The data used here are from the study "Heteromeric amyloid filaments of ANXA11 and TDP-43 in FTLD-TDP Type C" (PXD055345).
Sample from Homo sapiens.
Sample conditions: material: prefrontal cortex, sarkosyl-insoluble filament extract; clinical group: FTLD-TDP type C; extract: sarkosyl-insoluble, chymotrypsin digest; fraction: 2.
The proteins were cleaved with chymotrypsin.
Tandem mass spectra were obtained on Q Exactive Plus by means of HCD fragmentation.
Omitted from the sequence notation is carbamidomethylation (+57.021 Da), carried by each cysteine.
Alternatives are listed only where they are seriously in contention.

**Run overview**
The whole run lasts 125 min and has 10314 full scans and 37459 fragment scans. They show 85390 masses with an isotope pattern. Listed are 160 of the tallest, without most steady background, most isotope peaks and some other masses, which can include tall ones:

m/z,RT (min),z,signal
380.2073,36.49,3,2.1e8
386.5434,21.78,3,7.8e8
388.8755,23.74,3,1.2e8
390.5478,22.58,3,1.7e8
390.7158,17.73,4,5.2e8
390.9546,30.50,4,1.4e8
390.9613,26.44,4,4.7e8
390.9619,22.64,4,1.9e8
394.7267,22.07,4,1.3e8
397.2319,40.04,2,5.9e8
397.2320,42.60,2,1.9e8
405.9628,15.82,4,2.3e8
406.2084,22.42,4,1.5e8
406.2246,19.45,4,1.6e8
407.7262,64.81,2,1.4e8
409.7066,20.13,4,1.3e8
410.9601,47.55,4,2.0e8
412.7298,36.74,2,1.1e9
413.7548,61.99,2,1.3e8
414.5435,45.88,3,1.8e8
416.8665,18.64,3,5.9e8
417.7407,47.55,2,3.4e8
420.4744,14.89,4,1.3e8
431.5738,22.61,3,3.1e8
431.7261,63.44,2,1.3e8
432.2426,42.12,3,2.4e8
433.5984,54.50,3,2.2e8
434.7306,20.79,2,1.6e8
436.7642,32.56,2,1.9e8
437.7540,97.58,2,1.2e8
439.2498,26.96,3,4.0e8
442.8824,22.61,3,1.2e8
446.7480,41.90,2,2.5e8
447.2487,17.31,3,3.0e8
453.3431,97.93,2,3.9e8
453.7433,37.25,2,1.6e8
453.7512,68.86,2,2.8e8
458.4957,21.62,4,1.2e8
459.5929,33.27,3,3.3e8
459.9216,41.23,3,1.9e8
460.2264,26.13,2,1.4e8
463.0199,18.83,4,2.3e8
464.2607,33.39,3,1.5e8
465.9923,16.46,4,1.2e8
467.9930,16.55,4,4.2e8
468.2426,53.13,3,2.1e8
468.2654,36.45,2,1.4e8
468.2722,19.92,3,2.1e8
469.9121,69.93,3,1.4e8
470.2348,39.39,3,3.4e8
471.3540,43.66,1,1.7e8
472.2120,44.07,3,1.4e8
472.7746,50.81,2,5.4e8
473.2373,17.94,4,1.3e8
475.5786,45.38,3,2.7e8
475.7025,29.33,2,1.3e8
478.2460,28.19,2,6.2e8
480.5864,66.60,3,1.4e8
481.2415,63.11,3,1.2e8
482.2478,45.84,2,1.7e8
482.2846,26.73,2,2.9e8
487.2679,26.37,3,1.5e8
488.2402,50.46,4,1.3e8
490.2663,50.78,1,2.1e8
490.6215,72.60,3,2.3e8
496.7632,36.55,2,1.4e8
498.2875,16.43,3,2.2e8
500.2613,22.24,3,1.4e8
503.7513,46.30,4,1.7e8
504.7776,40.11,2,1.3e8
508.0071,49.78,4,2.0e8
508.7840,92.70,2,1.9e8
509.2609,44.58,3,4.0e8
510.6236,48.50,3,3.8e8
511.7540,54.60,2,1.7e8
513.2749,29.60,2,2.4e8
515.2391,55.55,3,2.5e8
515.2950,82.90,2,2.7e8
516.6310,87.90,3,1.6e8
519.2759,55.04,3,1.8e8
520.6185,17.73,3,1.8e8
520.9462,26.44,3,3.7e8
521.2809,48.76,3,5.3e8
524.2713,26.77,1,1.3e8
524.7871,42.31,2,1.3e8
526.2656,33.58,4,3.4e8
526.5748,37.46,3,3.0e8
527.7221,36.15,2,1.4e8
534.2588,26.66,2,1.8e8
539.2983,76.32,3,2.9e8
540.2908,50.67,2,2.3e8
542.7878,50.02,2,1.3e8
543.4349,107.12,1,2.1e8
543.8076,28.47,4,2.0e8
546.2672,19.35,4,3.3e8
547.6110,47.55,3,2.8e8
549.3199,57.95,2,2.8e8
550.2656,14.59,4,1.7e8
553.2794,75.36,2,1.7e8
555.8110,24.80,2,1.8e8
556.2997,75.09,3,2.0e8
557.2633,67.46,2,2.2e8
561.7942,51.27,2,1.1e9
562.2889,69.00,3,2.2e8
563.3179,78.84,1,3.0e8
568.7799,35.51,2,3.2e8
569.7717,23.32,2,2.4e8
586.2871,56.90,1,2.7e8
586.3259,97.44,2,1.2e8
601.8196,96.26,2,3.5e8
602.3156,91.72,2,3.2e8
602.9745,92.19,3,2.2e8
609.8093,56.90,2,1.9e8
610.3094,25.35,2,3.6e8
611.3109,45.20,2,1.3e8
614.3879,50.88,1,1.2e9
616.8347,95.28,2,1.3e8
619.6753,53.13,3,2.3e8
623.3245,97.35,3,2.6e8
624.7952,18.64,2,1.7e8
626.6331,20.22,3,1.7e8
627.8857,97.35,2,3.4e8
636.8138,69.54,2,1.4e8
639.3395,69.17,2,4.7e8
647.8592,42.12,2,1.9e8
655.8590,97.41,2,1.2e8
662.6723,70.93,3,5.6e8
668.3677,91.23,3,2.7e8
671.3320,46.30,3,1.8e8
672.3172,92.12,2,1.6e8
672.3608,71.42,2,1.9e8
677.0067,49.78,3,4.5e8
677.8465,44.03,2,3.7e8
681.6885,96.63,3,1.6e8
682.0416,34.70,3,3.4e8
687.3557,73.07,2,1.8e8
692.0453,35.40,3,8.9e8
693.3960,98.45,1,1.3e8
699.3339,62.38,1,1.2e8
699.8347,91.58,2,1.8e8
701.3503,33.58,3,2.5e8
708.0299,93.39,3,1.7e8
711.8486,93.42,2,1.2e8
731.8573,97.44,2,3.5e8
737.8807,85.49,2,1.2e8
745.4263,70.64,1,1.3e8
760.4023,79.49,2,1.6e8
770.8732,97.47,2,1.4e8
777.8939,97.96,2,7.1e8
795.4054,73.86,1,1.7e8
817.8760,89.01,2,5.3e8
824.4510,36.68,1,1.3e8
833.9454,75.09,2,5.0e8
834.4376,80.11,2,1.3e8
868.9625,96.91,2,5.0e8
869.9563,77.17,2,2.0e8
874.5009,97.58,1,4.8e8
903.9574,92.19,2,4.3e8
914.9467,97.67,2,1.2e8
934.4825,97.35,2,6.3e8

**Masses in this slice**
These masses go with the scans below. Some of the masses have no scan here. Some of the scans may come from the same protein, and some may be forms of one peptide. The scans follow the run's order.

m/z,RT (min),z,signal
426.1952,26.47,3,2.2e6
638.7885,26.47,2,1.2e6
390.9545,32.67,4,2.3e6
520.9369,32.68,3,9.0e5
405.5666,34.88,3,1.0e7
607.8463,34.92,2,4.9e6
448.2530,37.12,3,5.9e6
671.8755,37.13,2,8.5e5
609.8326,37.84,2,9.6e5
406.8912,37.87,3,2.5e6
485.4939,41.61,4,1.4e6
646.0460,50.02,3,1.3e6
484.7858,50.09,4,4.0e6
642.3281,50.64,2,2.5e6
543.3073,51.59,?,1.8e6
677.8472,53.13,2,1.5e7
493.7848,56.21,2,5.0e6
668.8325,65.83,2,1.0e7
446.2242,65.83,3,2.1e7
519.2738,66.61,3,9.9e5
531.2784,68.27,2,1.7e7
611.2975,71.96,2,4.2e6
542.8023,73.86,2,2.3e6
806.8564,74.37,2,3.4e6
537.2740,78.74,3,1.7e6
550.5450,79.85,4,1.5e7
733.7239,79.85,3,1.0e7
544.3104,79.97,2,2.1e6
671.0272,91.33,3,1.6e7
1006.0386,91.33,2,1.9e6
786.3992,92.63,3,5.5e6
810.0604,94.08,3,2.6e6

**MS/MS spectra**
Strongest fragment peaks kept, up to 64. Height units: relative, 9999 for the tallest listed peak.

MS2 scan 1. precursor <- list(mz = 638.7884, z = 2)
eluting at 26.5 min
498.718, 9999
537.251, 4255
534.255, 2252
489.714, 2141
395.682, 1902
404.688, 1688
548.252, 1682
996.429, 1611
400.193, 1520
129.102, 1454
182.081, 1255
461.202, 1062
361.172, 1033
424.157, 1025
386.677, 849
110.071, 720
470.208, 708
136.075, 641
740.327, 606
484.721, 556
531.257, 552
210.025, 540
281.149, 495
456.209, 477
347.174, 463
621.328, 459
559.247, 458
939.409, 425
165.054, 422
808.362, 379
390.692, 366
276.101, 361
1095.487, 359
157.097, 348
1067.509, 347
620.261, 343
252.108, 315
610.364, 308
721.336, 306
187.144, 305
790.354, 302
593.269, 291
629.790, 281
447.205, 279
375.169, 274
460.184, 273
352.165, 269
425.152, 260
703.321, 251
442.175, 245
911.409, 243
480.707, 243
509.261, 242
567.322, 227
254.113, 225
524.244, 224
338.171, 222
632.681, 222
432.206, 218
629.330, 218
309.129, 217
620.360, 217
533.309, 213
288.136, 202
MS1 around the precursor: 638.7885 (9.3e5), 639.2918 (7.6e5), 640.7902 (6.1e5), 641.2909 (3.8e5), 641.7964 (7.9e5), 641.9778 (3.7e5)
Interpreted peaks: y1 +Y = 182.081, y2 +V = 281.149, y3 +G = 338.171, y7 = 740.327, b3 +RQD = 400.193, b4 +H = 537.251, b6 +PS = 721.336, b6 2+ = 361.172, b7 +S = 808.362, b7 2+ = 404.688, b8 +M = 939.409, b8 2+ = 470.208, b9 +G = 996.429, b9 2+ = 498.718, b10 2+ +V = 548.252, b6-H2O = 703.321, b6-H2O 2+ = 352.165, b7-H2O = 790.354, b7-H2O 2+ = 395.682, b8-H2O 2+ = 461.202, b9-H2O 2+ = 489.714, a8 = 911.409, precursor-H2O 2+ = 629.790, int(GV-CO) = 129.102, int(GV) = 157.097, int(SMG) = 276.101, int(MGV) = 288.136, int(SMGV) = 375.169, int(PSSMG) = 460.184, imm H = 110.071, imm Y = 136.075
Rank 1: RQDHPSSMGVY
How sure: high, 99%
Other candidates: none in contention
Source protein: RNA-binding protein EWS (EWSR1, Q01844)

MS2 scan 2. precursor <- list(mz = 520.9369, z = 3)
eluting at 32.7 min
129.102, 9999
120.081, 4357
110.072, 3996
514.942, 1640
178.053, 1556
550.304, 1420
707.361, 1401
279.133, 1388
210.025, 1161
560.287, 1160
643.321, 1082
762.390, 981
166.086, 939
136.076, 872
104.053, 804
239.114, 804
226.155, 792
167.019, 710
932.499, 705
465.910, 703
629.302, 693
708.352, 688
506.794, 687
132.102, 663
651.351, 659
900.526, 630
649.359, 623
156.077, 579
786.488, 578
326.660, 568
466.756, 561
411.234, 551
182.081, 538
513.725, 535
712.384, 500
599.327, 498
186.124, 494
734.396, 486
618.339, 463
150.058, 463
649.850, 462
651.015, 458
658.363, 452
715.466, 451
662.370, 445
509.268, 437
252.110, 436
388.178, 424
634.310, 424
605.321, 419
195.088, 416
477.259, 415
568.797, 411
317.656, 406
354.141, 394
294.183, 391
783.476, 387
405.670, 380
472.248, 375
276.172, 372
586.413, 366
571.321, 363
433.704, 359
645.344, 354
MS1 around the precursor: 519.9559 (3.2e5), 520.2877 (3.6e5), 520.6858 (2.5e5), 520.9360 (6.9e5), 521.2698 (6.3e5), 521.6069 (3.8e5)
Interpreted peaks: y1 +M = 150.058, y6 = 560.287, y7 +F = 707.361, y9 +PK = 932.499, y9 2+ = 466.756, y12 2+ +DTH = 643.321, b2 +FK = 276.172, b5 +DTH = 629.302, y12-H2O 2+ = 634.310, b6-H2O = 708.352, precursor-H2O 3+ = 514.942, int(DTH) = 354.141, int(PAGGK) = 411.234, imm M = 104.053, imm H = 110.072, imm F = 120.081
Rank 1: FKDTHPKFPAGGKM
How sure: fairly high, 85%
Other candidates: none in contention
Source protein: NADH-cytochrome b5 reductase 3 (CYB5R3, P00387)

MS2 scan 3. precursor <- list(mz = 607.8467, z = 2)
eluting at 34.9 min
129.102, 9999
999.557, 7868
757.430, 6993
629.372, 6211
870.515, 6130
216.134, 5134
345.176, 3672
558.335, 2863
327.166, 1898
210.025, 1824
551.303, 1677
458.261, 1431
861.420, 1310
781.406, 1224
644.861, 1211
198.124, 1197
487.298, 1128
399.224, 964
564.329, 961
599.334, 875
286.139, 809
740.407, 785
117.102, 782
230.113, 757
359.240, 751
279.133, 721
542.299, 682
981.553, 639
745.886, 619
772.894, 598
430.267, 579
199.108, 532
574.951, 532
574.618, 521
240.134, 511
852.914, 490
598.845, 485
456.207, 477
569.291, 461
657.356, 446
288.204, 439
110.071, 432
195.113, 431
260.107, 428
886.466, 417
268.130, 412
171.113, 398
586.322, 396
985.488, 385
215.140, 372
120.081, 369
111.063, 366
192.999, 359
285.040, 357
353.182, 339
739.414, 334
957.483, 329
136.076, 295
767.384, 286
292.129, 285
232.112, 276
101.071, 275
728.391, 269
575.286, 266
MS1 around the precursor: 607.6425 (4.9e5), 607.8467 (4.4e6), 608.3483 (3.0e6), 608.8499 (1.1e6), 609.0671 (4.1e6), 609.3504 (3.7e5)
Interpreted peaks: y2 +RL = 288.204, y3 +A = 359.240, y4 +Q = 487.298, y5 +A = 558.335, y6 +A = 629.372, y7 +Q = 757.430, y8 +L = 870.515, y9 +E = 999.557, y10 2+ +K = 564.329, b2 +SK = 216.134, b3 +E = 345.176, b4 +L = 458.261, b5 +Q = 586.322, b6 +A = 657.356, b7 +A = 728.391, b10 2+ +QAR = 542.299, y7-NH3 = 740.407, y9-H2O = 981.553, b2-H2O = 198.124, b2-NH3 = 199.108, b3-H2O = 327.166, b5-NH3 = 569.291, a4 = 430.267, precursor-H2O 2+ = 598.845, precursor-NH3 2+ = 599.334, imm Q = 101.071
Rank 1: SKELQAAQARL
How sure: high, 99%
Other candidates: none in contention
Source protein: Apolipoprotein E (APOE, P02649)

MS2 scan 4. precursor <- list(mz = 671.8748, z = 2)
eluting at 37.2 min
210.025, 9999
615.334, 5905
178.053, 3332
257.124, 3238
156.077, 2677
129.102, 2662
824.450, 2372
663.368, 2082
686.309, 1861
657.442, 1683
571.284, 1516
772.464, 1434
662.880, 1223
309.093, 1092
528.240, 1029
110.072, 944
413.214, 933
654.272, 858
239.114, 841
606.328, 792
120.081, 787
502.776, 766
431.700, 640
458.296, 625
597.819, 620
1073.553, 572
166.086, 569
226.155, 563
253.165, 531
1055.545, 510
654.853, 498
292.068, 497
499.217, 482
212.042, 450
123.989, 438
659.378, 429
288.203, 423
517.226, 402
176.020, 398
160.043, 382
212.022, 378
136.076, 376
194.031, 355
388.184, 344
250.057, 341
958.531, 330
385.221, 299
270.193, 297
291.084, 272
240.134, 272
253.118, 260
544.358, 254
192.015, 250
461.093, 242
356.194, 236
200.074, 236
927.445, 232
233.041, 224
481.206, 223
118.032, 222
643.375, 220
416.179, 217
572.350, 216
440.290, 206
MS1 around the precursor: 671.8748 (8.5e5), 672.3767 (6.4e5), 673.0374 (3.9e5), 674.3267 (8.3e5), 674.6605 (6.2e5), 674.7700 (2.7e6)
Interpreted peaks: y2 +RL = 288.203, y4 +QK = 544.358, y5 +L = 657.442, y6 +D = 772.464, y8 +AD = 958.531, y9 +D = 1073.553, y10 2+ +R = 615.334, b2 +LR = 270.193, b3 +D = 385.221, b5 +AD = 571.284, b6 +D = 686.309, b8 +LQ = 927.445, b9 +K = 1055.545, b10 2+ +R = 606.328, b2-NH3 = 253.165, b10-NH3 2+ = 597.819, precursor-H2O 2+ = 662.880, precursor-NH3 2+ = 663.368
Rank 1: LRDADDLQKRL
How sure: high, 99%
Other candidates: none in contention
Source protein: Apolipoprotein E (APOE, P02649)

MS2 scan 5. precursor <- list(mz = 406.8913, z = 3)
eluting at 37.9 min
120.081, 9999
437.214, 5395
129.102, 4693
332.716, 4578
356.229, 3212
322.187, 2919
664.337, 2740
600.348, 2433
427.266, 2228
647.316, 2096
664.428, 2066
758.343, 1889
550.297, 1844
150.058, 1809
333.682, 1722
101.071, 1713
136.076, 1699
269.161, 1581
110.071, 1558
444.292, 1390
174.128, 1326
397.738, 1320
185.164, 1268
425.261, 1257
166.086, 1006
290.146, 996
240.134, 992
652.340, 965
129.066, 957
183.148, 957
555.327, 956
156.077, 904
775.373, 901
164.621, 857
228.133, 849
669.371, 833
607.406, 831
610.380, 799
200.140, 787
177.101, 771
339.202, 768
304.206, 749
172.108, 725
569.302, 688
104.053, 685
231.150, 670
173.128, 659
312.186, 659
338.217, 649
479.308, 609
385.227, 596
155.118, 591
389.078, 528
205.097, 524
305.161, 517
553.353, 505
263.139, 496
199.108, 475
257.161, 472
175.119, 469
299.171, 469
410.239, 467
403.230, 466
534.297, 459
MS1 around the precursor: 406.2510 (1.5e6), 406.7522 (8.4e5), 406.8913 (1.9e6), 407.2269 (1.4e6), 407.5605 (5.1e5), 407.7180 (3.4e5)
Interpreted peaks: y1 +F = 166.086, y2 +R = 322.187, y3 +D = 437.214, y4 +L = 550.297, y5 +N = 664.337, b2 +KQ = 257.161, b3 +V = 356.229, b4 +A = 427.266, b5 +Q = 555.327, b6 +N = 669.371, y2-NH3 = 305.161, y5-NH3 = 647.316, y6-NH3 = 775.373, b2-NH3 = 240.134, b2-H2O 2+ = 120.081, b3-H2O = 338.217, b3-NH3 = 339.202, b4-NH3 = 410.239, b5-H2O 2+ = 269.161, b6-NH3 = 652.340, int(QV-CO) = 200.140, int(QV) = 228.133, int(QVA) = 299.171, imm Q = 101.071
Rank 1: KQVAQNLDRF
How sure: high, 99%
Other candidates: none in contention
Source protein: Delta-1-pyrroline-5-carboxylate dehydrogenase, mitochondrial (ALDH4A1, P30038)

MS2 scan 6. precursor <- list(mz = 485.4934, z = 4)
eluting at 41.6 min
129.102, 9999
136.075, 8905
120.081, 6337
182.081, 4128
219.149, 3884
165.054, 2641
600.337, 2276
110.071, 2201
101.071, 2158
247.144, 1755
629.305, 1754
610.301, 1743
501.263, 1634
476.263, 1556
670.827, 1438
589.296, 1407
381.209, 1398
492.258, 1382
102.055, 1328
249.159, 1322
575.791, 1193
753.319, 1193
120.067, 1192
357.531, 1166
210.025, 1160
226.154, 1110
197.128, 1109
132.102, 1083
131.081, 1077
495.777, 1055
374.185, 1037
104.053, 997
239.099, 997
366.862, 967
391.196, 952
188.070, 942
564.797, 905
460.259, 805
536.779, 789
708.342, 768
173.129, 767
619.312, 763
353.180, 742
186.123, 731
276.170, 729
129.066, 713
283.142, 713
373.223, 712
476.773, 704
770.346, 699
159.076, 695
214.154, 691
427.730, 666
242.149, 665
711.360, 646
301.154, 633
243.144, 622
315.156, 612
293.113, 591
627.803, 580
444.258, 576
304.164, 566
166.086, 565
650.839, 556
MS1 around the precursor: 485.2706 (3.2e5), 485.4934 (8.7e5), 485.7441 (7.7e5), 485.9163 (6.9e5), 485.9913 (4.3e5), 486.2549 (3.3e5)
Interpreted peaks: y1 +Y = 182.081, y7 = 770.346, b2 +FK = 276.170, b3 +D = 391.196, b5 +TH = 629.305, b5 2+ = 315.156, b7 2+ +PK = 427.730, b8 2+ +F = 501.263, b9 3+ +P = 366.862, y2-NH3 = 293.113, y7-NH3 = 753.319, b6-H2O = 708.342, b8-H2O 2+ = 492.258, int(GGK) = 243.144, int(PAGG) = 283.142, int(PKF) = 373.223, int(GGKM) = 374.185, int(KFPA) = 444.258, imm Q = 101.071, imm M = 104.053, imm H = 110.071, imm F = 120.081, imm Y = 136.075
Rank 1: FKDTHPKFPAGGKMSQY
How sure: fairly high, 95%
Other candidates: none in contention
Source protein: NADH-cytochrome b5 reductase 3 (CYB5R3, P00387)

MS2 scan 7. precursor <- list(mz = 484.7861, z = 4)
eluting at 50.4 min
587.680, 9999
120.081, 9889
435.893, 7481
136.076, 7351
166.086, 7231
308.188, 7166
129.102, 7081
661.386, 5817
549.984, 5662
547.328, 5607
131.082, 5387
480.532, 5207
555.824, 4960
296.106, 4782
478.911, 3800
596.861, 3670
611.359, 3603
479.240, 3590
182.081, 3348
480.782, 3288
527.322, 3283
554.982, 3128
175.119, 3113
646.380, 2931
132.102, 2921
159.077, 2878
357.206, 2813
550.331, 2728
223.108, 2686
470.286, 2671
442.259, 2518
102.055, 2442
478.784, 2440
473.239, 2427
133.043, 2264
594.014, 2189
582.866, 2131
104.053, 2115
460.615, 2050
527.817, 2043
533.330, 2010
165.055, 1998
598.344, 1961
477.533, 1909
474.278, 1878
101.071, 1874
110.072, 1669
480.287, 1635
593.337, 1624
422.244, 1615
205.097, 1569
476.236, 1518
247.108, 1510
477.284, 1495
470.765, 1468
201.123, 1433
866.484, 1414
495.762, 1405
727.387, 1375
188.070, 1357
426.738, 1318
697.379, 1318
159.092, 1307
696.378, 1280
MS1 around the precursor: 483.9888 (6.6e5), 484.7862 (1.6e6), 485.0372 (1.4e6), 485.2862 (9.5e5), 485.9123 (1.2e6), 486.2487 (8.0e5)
Interpreted peaks: y1 +R = 175.119, y5 2+ = 308.188, y7 2+ +VE = 422.244, y8 2+ +L = 478.784, y10 2+ +GP = 555.824, y12 3+ +RL = 460.615, b2 +SA = 159.077, b6 2+ = 357.206, b8 2+ +LG = 442.259, b10 2+ +PL = 547.328, b11 2+ +V = 596.861, b12 2+ +E = 661.386, b15 3+ +QGR = 554.982, y4-NH3 = 470.286, y5-NH3 = 598.344, y6-NH3 = 727.387, b6-NH3 = 696.378, b8-NH3 = 866.484, a2 = 131.082, precursor-H2O 4+ = 480.287, precursor-NH3 4+ = 480.532, imm Q = 101.071, imm E = 102.055, precursor-NH3 4+ iso1 = 480.782
Rank 1: SAIRERLGPLVEQGRVR
How sure: high, 99%
Other candidates: none in contention
Source protein: Apolipoprotein E (APOE, P02649)

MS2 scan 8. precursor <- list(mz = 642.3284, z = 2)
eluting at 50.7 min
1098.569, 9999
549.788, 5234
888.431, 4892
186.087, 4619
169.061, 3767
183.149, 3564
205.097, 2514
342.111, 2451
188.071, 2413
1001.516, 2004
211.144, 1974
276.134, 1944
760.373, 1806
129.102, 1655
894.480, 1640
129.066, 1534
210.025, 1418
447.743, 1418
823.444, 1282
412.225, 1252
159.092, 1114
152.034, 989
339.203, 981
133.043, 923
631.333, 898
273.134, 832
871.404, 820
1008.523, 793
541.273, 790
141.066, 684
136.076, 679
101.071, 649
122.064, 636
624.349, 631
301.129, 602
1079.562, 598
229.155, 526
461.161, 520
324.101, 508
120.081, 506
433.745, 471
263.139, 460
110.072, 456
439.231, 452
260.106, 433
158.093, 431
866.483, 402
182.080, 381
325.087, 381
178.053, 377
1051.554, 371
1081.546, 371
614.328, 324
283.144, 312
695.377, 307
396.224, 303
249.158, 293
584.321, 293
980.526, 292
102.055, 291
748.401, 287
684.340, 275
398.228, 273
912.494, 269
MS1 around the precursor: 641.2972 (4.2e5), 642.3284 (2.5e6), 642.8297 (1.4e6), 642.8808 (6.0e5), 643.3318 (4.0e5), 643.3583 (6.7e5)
Interpreted peaks: y1 +W = 205.097, y2 +A = 276.134, y5 +RAQ = 631.333, y6 +E = 760.373, y7 +Q = 888.431, y8 +L = 1001.516, y9 +P = 1098.569, y9 2+ = 549.788, b2 +GQ = 186.087, b3 +P = 283.144, b4 +L = 396.224, b9 = 1008.523, b10 +A = 1079.562, y7-NH3 = 871.404, y9-NH3 = 1081.546, y9-NH3 2+ = 541.273, b2-NH3 = 169.061, a2 = 158.093, a9 = 980.526, int(PL-CO) = 183.149, int(PL) = 211.144, int(QPL) = 339.203, int(PLQER) = 624.349, imm Q = 101.071, imm E = 102.055, imm W = 159.092
Rank 1: GQPLQERAQAW
How sure: high, 99%
Other candidates: none in contention
Source protein: Apolipoprotein E (APOE, P02649)

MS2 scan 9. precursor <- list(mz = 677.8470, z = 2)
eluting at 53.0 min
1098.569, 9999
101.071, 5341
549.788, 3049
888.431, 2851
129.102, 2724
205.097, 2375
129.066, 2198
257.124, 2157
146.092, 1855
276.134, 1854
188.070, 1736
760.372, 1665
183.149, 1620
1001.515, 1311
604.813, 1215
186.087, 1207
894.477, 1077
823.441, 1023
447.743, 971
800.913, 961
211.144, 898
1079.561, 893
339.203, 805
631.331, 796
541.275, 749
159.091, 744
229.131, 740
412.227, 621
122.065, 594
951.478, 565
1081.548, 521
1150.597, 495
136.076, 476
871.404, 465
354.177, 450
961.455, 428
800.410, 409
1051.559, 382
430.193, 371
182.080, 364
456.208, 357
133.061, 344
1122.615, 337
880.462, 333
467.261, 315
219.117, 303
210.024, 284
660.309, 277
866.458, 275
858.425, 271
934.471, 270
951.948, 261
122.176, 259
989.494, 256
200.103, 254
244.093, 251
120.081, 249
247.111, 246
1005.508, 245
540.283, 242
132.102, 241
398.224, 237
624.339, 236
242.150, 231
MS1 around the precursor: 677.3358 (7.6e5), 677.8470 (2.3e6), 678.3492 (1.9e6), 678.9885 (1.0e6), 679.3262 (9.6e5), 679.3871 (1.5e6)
Relative to scan 8, this peptide measures about 71.04 Da heavier. The peaks in common include scan 8's y1, y2, y5, y6, y7, y8, y9 and y9 2+. Shifted by that mass: that scan's b2 to 257.124 (b3 here), b3 to 354.177 (b4 here), b4 to 467.261 (b5 here), b9 to 1079.561 (b10 here), b10 to 1150.597 (b11 here).
Interpreted peaks: y1 +W = 205.097, y2 +A = 276.134, y5 +RAQ = 631.331, y6 +E = 760.372, y7 +Q = 888.431, y8 +L = 1001.515, y9 +P = 1098.569, y9 2+ = 549.788, b2 +AG = 129.066, b3 +Q = 257.124, b4 +P = 354.177, b5 +L = 467.261, b8 +QER = 880.462, b10 +AQ = 1079.561, b10 2+ = 540.283, b11 +A = 1150.597, y7-NH3 = 871.404, y9-NH3 = 1081.548, y9-NH3 2+ = 541.275, y10-H2O 2+ = 604.813, b9-NH3 = 934.471, a2 = 101.071, a3 = 229.131, a10 = 1051.559, int(PL-CO) = 183.149, int(GQ) = 186.087, int(AQ) = 200.103, int(PL) = 211.144, int(LQ) = 242.150, int(QPL) = 339.203, imm W = 159.091
Rank 1: AGQPLQERAQAW
How sure: high, 99%
Other candidates: none in contention
Source protein: Apolipoprotein E (APOE, P02649)

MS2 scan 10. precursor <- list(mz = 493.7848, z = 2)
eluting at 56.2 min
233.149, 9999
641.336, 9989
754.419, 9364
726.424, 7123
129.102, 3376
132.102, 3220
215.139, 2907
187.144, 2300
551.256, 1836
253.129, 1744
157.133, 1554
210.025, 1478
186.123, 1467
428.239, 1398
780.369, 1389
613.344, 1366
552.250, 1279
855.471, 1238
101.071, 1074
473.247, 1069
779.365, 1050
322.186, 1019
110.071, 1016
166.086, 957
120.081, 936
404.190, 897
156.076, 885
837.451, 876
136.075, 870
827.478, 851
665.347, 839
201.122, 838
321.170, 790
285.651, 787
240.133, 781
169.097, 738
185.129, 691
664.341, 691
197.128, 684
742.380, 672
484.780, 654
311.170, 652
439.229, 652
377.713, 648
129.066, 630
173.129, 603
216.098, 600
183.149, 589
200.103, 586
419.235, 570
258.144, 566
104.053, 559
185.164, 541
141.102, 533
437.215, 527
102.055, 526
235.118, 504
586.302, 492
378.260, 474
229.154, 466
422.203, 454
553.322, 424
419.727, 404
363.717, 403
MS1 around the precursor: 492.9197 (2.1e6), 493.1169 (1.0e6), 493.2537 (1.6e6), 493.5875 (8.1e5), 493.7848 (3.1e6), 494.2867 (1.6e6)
Interpreted peaks: y1 +L = 132.102, y2 +T = 233.149, b4 = 473.247, b5 2+ +P = 285.651, b6 +A = 641.336, b6 2+ = 321.170, b7 +I = 754.419, b7 2+ = 377.713, b8 +T = 855.471, b8 2+ = 428.239, y2-H2O = 215.139, b8-H2O = 837.451, b8-H2O 2+ = 419.235, b8-NH3 2+ = 419.727, a1 = 101.071, a6 = 613.344, a7 = 726.424, a8 = 827.478, precursor-H2O 2+ = 484.780, int(PA-CO) = 141.102, int(AI-CO) = 157.133, int(PA) = 169.097, int(AI) = 185.129
Rank 1: QRSTPAITL
How sure: fairly high, 90%
Other candidates: none in contention
Source protein: NADH-cytochrome b5 reductase 3 (CYB5R3, P00387)

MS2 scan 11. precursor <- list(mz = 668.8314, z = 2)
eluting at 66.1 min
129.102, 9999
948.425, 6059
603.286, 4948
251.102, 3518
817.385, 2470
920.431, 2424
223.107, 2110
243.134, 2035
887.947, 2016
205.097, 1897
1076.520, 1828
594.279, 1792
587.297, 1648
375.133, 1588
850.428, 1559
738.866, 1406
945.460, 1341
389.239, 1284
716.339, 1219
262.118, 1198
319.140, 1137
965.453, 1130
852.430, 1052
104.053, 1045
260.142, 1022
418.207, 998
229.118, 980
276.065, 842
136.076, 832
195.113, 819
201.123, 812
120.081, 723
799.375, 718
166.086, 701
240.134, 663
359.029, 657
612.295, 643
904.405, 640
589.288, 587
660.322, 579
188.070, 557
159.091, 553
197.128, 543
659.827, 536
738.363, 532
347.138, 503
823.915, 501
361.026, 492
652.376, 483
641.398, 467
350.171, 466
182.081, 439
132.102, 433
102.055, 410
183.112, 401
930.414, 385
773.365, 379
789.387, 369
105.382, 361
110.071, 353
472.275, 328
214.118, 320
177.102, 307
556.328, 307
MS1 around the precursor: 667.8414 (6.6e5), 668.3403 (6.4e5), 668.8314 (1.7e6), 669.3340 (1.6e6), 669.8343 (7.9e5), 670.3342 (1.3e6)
Interpreted peaks: y1 +L = 132.102, y3 +KE = 389.239, b5 = 587.297, b6 +E = 716.339, b7 +T = 817.385, b8 +M = 948.425, b9 +K = 1076.520, b10 2+ +E = 603.286, y2-H2O = 243.134, b7-H2O = 799.375, b8-H2O = 930.414, b10-H2O 2+ = 594.279, a7 = 789.387, a8 = 920.431, precursor-H2O 2+ = 659.827, precursor-NH3 2+ = 660.322, imm E = 102.055, imm M = 104.053
Rank 1: RALMDETMKEL
How sure: high, 99%
Other candidates: none in contention
Source protein: Apolipoprotein E (APOE, P02649)

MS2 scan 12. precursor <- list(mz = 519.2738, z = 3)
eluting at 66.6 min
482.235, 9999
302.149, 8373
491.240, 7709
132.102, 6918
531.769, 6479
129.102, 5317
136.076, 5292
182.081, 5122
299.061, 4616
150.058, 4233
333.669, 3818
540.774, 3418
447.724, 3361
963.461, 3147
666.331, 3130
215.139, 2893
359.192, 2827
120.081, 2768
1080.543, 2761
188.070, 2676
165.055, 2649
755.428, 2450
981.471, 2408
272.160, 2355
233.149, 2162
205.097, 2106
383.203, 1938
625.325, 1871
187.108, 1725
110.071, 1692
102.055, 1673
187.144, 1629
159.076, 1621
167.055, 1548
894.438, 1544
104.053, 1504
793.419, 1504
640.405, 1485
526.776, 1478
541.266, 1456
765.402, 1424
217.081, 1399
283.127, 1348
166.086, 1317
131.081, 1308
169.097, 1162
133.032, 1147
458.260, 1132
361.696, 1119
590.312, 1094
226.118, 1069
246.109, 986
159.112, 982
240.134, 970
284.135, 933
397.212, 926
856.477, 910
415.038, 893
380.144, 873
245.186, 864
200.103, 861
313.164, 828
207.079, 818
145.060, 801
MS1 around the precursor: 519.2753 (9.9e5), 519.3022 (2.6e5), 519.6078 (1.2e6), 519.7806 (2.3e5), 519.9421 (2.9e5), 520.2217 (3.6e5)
Interpreted peaks: y1 +L = 132.102, y2 +T = 233.149, b6 = 666.331, b6 2+ = 333.669, b7 +V = 765.402, b7 2+ = 383.203, b8 +E = 894.438, b8 2+ = 447.724, b9 +S = 981.471, b9 2+ = 491.240, b10 +V = 1080.543, b10 2+ = 540.774, b11 2+ +V = 590.312, y2-H2O = 215.139, y3-H2O = 272.160, y4-H2O = 359.192, y5-H2O = 458.260, b9-H2O = 963.461, b9-H2O 2+ = 482.235, b10-H2O 2+ = 531.769, int(SA-CO) = 131.081, int(SG) = 145.060, int(SA) = 159.076, int(SV-CO) = 159.112, int(SV-H2O) = 169.097, int(SV) = 187.108, int(ES) = 217.081, int(SGT) = 246.109, imm E = 102.055, imm H = 110.071
Rank 1: VHRSADVESVVSGTL
How sure: high, 99%
Other candidates: none in contention
Source protein: Delta-1-pyrroline-5-carboxylate dehydrogenase, mitochondrial (ALDH4A1, P30038)

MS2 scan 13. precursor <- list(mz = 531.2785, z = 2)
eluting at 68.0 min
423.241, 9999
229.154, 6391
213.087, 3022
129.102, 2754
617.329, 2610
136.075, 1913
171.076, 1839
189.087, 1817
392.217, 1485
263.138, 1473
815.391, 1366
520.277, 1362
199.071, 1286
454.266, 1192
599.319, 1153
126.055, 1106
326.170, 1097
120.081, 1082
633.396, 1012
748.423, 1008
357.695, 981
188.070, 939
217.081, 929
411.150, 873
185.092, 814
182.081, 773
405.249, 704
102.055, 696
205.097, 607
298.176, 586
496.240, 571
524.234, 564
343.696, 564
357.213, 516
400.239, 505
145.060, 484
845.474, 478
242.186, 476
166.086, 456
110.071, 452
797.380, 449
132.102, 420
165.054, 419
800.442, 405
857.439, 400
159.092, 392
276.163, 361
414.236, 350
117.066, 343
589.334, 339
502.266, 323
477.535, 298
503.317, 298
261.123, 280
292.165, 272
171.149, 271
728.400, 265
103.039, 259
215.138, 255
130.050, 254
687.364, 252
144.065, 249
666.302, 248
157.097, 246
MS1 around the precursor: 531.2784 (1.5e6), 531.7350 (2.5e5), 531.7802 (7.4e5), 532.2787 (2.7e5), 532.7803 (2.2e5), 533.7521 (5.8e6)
Interpreted peaks: y1 +L = 132.102, y2 +P = 229.154, y3 +Y = 392.217, y5 +IK = 633.396, y6 +D = 748.423, y7 +P = 845.474, y7 2+ = 423.241, b2 +ES = 217.081, y7-H2O 2+ = 414.236, b2-H2O = 199.071, b4-H2O = 411.150, b5-H2O = 524.234, b7-H2O = 815.391, a1 = 102.055, a2 = 189.087, int(SP-CO) = 157.097, int(SP) = 185.092, int(PD) = 213.087, int(IK) = 242.186, int(YP) = 261.123, int(KY) = 292.165, int(PDI) = 326.170, int(DIK) = 357.213, int(IKY) = 405.249, int(PDIK) = 454.266, int(DIKY) = 520.277, int(PDIKY) = 617.329, imm Y = 136.075
Rank 1: ESPDIKYPL
How sure: high, 99%
Other candidates: none in contention
Source protein: NADH-cytochrome b5 reductase 3 (CYB5R3, P00387)

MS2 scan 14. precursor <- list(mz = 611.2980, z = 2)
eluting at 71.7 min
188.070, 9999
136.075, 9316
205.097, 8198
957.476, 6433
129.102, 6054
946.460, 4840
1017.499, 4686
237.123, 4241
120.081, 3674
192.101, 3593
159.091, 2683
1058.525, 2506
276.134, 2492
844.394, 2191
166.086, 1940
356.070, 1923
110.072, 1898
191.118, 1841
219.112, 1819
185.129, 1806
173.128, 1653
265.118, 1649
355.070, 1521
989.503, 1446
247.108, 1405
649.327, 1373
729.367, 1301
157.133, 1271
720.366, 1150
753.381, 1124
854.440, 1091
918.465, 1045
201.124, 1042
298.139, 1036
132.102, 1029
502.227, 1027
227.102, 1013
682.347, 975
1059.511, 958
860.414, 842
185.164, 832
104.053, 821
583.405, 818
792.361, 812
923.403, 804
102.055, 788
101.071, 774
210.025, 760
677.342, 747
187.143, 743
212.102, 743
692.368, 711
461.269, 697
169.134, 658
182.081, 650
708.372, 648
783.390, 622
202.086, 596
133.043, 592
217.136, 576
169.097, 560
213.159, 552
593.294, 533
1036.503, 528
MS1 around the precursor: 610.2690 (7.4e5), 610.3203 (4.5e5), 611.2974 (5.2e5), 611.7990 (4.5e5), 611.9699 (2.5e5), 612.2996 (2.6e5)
Interpreted peaks: y1 +W = 205.097, y2 +A = 276.134, y4 +PE = 502.227, y6 +RA = 729.367, y7 +D = 844.394, y8 +L = 957.476, y9 +T = 1058.525, b2 +YT = 265.118, b5 +LDR = 649.327, b6 +A = 720.366, b8 +PE = 946.460, b9 +A = 1017.499, b2-H2O = 247.108, a2 = 237.123, a6 = 692.368, a8 = 918.465, a9 = 989.503, int(AP) = 169.097, int(PE) = 227.102, int(APE) = 298.139, imm E = 102.055, imm Y = 136.075, imm W = 159.091
Rank 1: YTLDRAPEAW
How sure: high, 99%
Other candidates: none in contention
Source protein: NADH-cytochrome b5 reductase 3 (CYB5R3, P00387)

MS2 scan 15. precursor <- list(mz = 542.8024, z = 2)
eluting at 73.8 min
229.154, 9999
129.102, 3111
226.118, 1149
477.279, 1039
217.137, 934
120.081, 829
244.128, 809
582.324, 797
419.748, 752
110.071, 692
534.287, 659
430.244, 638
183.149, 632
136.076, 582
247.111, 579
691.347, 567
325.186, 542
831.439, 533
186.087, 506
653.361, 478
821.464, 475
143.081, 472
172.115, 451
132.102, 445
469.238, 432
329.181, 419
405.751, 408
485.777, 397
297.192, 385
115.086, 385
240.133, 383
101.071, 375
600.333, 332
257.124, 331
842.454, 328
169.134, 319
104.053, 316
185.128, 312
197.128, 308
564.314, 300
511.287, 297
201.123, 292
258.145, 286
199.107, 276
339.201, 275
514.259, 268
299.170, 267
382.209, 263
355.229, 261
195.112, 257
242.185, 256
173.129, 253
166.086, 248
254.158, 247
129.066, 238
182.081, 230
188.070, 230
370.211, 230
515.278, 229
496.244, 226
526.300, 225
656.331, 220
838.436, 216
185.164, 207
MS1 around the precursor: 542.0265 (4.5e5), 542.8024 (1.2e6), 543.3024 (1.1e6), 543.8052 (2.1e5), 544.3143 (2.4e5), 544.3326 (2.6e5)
Interpreted peaks: y1 +L = 132.102, y2 +P = 229.154, b2 +AA = 143.081, b3 +T = 244.128, b7 = 600.333, y3-H2O = 339.201, b3-H2O = 226.118, b4-H2O = 325.186, b5-H2O = 382.209, b6-H2O = 469.238, b7-H2O = 582.324, b8-H2O = 653.361, b10-H2O = 838.436, a2 = 115.086, precursor-NH3 2+ = 534.287, int(AG) = 129.066, int(TV-CO) = 173.129, int(LA) = 185.128, int(GQ) = 186.087, int(TV) = 201.123, int(TVG-H2O) = 240.133, int(AGQ) = 257.124, int(TVG) = 258.145, int(ATVG) = 329.181, imm Q = 101.071
Rank 1: AATVGSLAGQPL
How sure: fairly high, 90%
Other candidates: none in contention
Source protein: Apolipoprotein E (APOE, P02649)

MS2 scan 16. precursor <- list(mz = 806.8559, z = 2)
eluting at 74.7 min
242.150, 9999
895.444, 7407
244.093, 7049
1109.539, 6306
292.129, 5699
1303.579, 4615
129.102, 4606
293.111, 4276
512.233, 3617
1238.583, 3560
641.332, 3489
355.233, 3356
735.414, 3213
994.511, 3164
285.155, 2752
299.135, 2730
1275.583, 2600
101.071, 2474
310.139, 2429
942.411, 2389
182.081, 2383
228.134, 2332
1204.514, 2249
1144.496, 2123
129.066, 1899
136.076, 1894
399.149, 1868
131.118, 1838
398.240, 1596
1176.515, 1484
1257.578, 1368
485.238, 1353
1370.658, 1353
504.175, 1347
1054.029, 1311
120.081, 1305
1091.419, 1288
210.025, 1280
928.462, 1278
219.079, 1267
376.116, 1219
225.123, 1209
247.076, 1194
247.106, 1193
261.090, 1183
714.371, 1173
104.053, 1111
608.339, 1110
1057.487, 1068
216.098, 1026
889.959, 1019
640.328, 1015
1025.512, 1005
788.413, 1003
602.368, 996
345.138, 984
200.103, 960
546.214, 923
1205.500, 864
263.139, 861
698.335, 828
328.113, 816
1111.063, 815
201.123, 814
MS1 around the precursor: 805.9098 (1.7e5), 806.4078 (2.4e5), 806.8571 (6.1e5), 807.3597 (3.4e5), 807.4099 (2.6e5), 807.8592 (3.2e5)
Interpreted peaks: y1 +Y = 182.081, y2 +Q = 310.139, y6 = 735.414, y7 +C = 895.444, y8 +V = 994.511, y9 +D = 1109.539, y10 +E = 1238.583, b2 +GA = 129.066, b3 +D = 244.093, b5 +ME = 504.175, b10 = 1091.419, b10 2+ = 546.214, b11 +L = 1204.514, b12 +V = 1303.579, y2-H2O = 292.129, y2-NH3 = 293.111, a2 = 101.071, a3 = 216.098, a11 = 1176.515, a12 = 1275.583, int(DM-CO) = 219.079, int(VQ) = 228.134, int(DM) = 247.076, int(ME) = 261.090, int(DME) = 376.116, imm M = 104.053, imm Y = 136.076
Rank 1: GADMEDVCGRLVQY
How sure: high, 99%
Other candidates: none in contention
Source protein: Apolipoprotein E (APOE, P02649)

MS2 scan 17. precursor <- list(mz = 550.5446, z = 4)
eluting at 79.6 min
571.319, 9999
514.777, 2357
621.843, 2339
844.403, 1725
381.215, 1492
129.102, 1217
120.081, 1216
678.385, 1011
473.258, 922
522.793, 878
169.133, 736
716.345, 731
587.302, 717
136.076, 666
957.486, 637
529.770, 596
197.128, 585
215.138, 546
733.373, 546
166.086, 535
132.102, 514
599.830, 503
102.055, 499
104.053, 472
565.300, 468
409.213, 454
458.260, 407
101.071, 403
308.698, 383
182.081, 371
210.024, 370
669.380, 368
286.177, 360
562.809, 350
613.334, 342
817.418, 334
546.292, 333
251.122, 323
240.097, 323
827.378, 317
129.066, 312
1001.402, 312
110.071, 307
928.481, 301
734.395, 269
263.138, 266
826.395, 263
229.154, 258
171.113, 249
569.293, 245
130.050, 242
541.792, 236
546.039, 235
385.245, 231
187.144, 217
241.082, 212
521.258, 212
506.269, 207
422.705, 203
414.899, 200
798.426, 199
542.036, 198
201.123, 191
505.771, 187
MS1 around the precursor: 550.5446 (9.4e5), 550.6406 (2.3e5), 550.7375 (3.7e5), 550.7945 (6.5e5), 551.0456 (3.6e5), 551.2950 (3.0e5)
Interpreted peaks: y1 +L = 132.102, y5 2+ = 308.698, y8 2+ +AEE = 473.258, y9 2+ +V = 522.793, y10 2+ +P = 571.319, y10 3+ = 381.215, y11 2+ +T = 621.843, y11 3+ = 414.899, y12 2+ +L = 678.385, b4 = 458.260, b5 +E = 587.302, b6 +E = 716.345, b7 +Q = 844.403, b7 2+ = 422.705, b8 +L = 957.486, b9 2+ +T = 529.770, y8-NH3 = 928.481, y10-NH3 2+ = 562.809, y11-NH3 2+ = 613.334, y12-H2O 2+ = 669.380, y14-NH3 2+ = 798.426, b5-H2O = 569.293, b7-H2O = 826.395, b7-NH3 = 827.378, b9-NH3 2+ = 521.258, precursor-H2O 4+ = 546.039, precursor-NH3 4+ = 546.292, int(PV-CO) = 169.133, int(VA) = 171.113, int(LT-CO) = 187.144, int(PV) = 197.128, int(LT) = 215.138, imm Q = 101.071, imm E = 102.055
Rank 1: KSELEEQLTPVAEETRARL
How sure: high, 99%
Other candidates: none in contention
Source protein: Apolipoprotein E (APOE, P02649)

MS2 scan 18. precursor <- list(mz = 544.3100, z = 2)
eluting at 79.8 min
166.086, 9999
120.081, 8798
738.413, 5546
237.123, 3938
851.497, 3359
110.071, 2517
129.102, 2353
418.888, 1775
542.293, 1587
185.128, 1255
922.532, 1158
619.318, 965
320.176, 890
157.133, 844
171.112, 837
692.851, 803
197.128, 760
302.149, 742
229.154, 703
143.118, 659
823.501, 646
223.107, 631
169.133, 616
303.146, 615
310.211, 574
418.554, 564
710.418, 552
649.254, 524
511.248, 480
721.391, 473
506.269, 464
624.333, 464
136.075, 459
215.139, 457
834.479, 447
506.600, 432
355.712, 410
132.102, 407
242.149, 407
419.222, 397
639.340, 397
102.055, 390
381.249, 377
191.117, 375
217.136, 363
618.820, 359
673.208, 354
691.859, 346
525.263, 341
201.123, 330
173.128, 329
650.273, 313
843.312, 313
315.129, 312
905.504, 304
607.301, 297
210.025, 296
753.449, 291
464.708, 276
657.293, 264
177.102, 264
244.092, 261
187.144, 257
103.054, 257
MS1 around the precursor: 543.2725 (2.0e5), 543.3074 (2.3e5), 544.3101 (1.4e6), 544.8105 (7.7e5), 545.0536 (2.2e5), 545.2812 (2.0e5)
Interpreted peaks: y1 +F = 166.086, y2 +A = 237.123, b5 = 542.293, b6 +P = 639.340, b6 2+ = 320.176, b7 +V = 738.413, b8 +L = 851.497, b9 +A = 922.532, b5-NH3 = 525.263, b7-NH3 = 721.391, b9-NH3 = 905.504, a7 = 710.418, a8 = 823.501, int(VA-CO) = 143.118, int(LA-CO) = 157.133, int(PV-CO) = 169.133, int(VA) = 171.112, int(LA) = 185.128, int(PV) = 197.128, int(NE) = 244.092, int(PVL) = 310.211, int(ANE) = 315.129, int(PVLA) = 381.249, imm E = 102.055, imm F = 120.081
Rank 1: KVANEPVLAF
How sure: high, 99%
Other candidates: none in contention
Source protein: Delta-1-pyrroline-5-carboxylate dehydrogenase, mitochondrial (ALDH4A1, P30038)

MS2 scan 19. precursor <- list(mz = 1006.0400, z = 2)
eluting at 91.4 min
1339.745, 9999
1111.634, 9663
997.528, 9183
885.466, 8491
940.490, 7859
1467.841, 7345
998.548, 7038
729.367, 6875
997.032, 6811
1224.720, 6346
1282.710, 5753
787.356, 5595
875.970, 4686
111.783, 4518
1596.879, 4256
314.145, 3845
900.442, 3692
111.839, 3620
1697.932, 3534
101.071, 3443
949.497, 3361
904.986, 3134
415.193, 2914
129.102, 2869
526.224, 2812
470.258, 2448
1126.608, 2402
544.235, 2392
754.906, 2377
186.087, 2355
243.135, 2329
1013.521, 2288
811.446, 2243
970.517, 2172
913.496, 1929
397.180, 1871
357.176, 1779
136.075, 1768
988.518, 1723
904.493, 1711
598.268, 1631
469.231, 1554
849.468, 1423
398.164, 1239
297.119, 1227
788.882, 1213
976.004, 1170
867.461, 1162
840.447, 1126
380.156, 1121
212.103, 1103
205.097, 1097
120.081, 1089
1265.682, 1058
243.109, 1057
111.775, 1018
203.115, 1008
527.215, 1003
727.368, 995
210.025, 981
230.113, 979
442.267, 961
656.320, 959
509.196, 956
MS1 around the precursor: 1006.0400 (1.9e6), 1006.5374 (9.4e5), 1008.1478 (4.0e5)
Interpreted peaks: y6 = 729.367, y7 +R = 885.466, y8 +L = 998.548, y9 +L = 1111.634, y10 +I = 1224.720, y11 +D = 1339.745, y12 +K = 1467.841, y13 +E = 1596.879, y14 +T = 1697.932, y14 2+ = 849.468, y15 2+ +Q = 913.496, y16 2+ +N = 970.517, b2 +AN = 186.087, b3 +Q = 314.145, b4 +T = 415.193, b5 +E = 544.235, b7 +KD = 787.356, b8 +I = 900.442, b9 +L = 1013.521, b10 +L = 1126.608, b11 +R = 1282.710, b13 2+ +PE = 754.906, b14 2+ +L = 811.446, b15 2+ +E = 875.970, b16 2+ +E = 940.490, y2-H2O = 243.135, y7-H2O = 867.461, y15-H2O 2+ = 904.493, y15-NH3 2+ = 904.986, b3-NH3 = 297.119, b4-H2O = 397.180, b4-NH3 = 398.164, b5-H2O = 526.224, b11-NH3 = 1265.682, precursor-H2O 2+ = 997.032, precursor-NH3 2+ = 997.528, int(QT-H2O) = 212.103, int(QT) = 230.113, int(NQ) = 243.109, int(PELE) = 469.231, int(PELEE) = 598.268, imm Q = 101.071
Rank 1: ANQTEKDILLRPELEEL
How sure: high, 99%
Other candidates: none in contention
Source protein: NADH-cytochrome b5 reductase 3 (CYB5R3, P00387)

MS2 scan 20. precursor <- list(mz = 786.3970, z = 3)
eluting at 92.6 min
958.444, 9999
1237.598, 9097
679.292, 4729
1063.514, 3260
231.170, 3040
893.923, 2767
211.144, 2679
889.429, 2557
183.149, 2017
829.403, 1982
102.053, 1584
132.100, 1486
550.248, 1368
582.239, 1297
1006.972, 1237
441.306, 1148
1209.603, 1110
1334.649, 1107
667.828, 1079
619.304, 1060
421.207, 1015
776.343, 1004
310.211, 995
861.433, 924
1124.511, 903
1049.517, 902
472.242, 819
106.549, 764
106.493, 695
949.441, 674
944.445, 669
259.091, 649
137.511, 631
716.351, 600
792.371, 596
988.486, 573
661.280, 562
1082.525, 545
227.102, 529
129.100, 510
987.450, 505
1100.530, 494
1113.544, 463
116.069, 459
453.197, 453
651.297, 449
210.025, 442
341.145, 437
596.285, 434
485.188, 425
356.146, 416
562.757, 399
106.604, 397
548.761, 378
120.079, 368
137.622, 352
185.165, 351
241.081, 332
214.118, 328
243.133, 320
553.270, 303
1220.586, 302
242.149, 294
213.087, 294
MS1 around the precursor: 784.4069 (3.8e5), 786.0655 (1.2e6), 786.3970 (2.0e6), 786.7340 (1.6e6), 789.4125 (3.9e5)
Interpreted peaks: y1 +L = 132.100, y2 +V = 231.170, y4 +PL = 441.306, b2 +VN = 214.118, b8 = 987.450, b9 +H = 1124.511, b9 2+ = 562.757, b10 +L = 1237.598, b10 2+ = 619.304, b11 +P = 1334.649, b11 2+ = 667.828, b12 2+ +P = 716.351, b14 2+ +PE = 829.403, b15 2+ +E = 893.923, b16 2+ +E = 958.444, b17 2+ +P = 1006.972, b18 2+ +L = 1063.514, b16-H2O 2+ = 949.441, a10 = 1209.603, int(LP-CO) = 183.149, int(LP) = 211.144, int(PE) = 227.102, int(EE-H2O) = 241.081, int(EE) = 259.091, int(PLV) = 310.211, int(PEE) = 356.146, int(PPPE) = 421.207, int(PPEE) = 453.197, int(PEEE) = 485.188, int(PPPEE) = 550.248, int(PPEEE) = 582.239, int(PPPEEE) = 679.292, imm E = 102.053
Rank 1: VNEEMIRDHLPPPEEEPLVL via the M+1 peak
How sure: high, 99%
Other candidates: none in contention
Source protein: NADH-cytochrome b5 reductase 3 (CYB5R3, P00387)

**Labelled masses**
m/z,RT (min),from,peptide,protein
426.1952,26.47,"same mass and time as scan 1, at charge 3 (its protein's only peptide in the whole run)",RQDHPSSMGVY,EWSR1 (rests on one peptide)
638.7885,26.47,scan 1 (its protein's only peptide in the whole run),RQDHPSSMGVY,EWSR1 (rests on one peptide)
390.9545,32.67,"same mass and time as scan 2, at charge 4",FKDTHPKFPAGGKM,CYB5R3
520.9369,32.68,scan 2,FKDTHPKFPAGGKM,CYB5R3
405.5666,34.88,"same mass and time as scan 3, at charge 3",SKELQAAQARL,APOE
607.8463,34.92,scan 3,SKELQAAQARL,APOE
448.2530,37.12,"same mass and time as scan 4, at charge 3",LRDADDLQKRL,APOE
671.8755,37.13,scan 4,LRDADDLQKRL,APOE
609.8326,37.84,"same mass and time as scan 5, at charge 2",KQVAQNLDRF,ALDH4A1
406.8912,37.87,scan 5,KQVAQNLDRF,ALDH4A1
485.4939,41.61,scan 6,FKDTHPKFPAGGKMSQY,CYB5R3
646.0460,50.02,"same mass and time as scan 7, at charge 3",SAIRERLGPLVEQGRVR,APOE
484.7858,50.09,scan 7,SAIRERLGPLVEQGRVR,APOE
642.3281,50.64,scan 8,GQPLQERAQAW,APOE
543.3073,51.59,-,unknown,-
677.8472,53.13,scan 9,AGQPLQERAQAW,APOE
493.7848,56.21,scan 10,QRSTPAITL,CYB5R3
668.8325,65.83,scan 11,RALMDETMKEL,APOE
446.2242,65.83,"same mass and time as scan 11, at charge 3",RALMDETMKEL,APOE
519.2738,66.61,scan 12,VHRSADVESVVSGTL,ALDH4A1
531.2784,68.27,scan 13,ESPDIKYPL,CYB5R3
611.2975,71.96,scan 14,YTLDRAPEAW,CYB5R3
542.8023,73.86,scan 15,AATVGSLAGQPL,APOE
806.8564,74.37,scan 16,GADMEDVCGRLVQY,APOE
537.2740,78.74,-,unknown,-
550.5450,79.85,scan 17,KSELEEQLTPVAEETRARL,APOE
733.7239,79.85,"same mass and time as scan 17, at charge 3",KSELEEQLTPVAEETRARL,APOE
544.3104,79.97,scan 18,KVANEPVLAF,ALDH4A1
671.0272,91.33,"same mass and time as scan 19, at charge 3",ANQTEKDILLRPELEEL,CYB5R3
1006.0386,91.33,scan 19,ANQTEKDILLRPELEEL,CYB5R3
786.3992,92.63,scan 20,VNEEMIRDHLPPPEEEPLVL via the M+1 peak,CYB5R3
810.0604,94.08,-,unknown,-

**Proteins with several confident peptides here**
- Scans 2, 6, 10, 13, 14, 19 and 20: 7 peptides of NADH-cytochrome b5 reductase 3 (CYB5R3, P00387). These scans cover residues 28-45, 114-130, 209-225, 237-246 and 253-272 of its 301 residues.
- Scans 3, 4, 7, 8, 9, 11, 15, 16 and 17: 9 peptides of Apolipoprotein E (APOE, P02649). These scans cover residues 79-89, 93-136, 167-177 and 193-228 of its 317 residues.
- Scans 5, 12 and 18: 3 peptides of Delta-1-pyrroline-5-carboxylate dehydrogenase, mitochondrial (ALDH4A1, P30038). These scans cover residues 31-40, 296-305 and 323-337 of its 563 residues.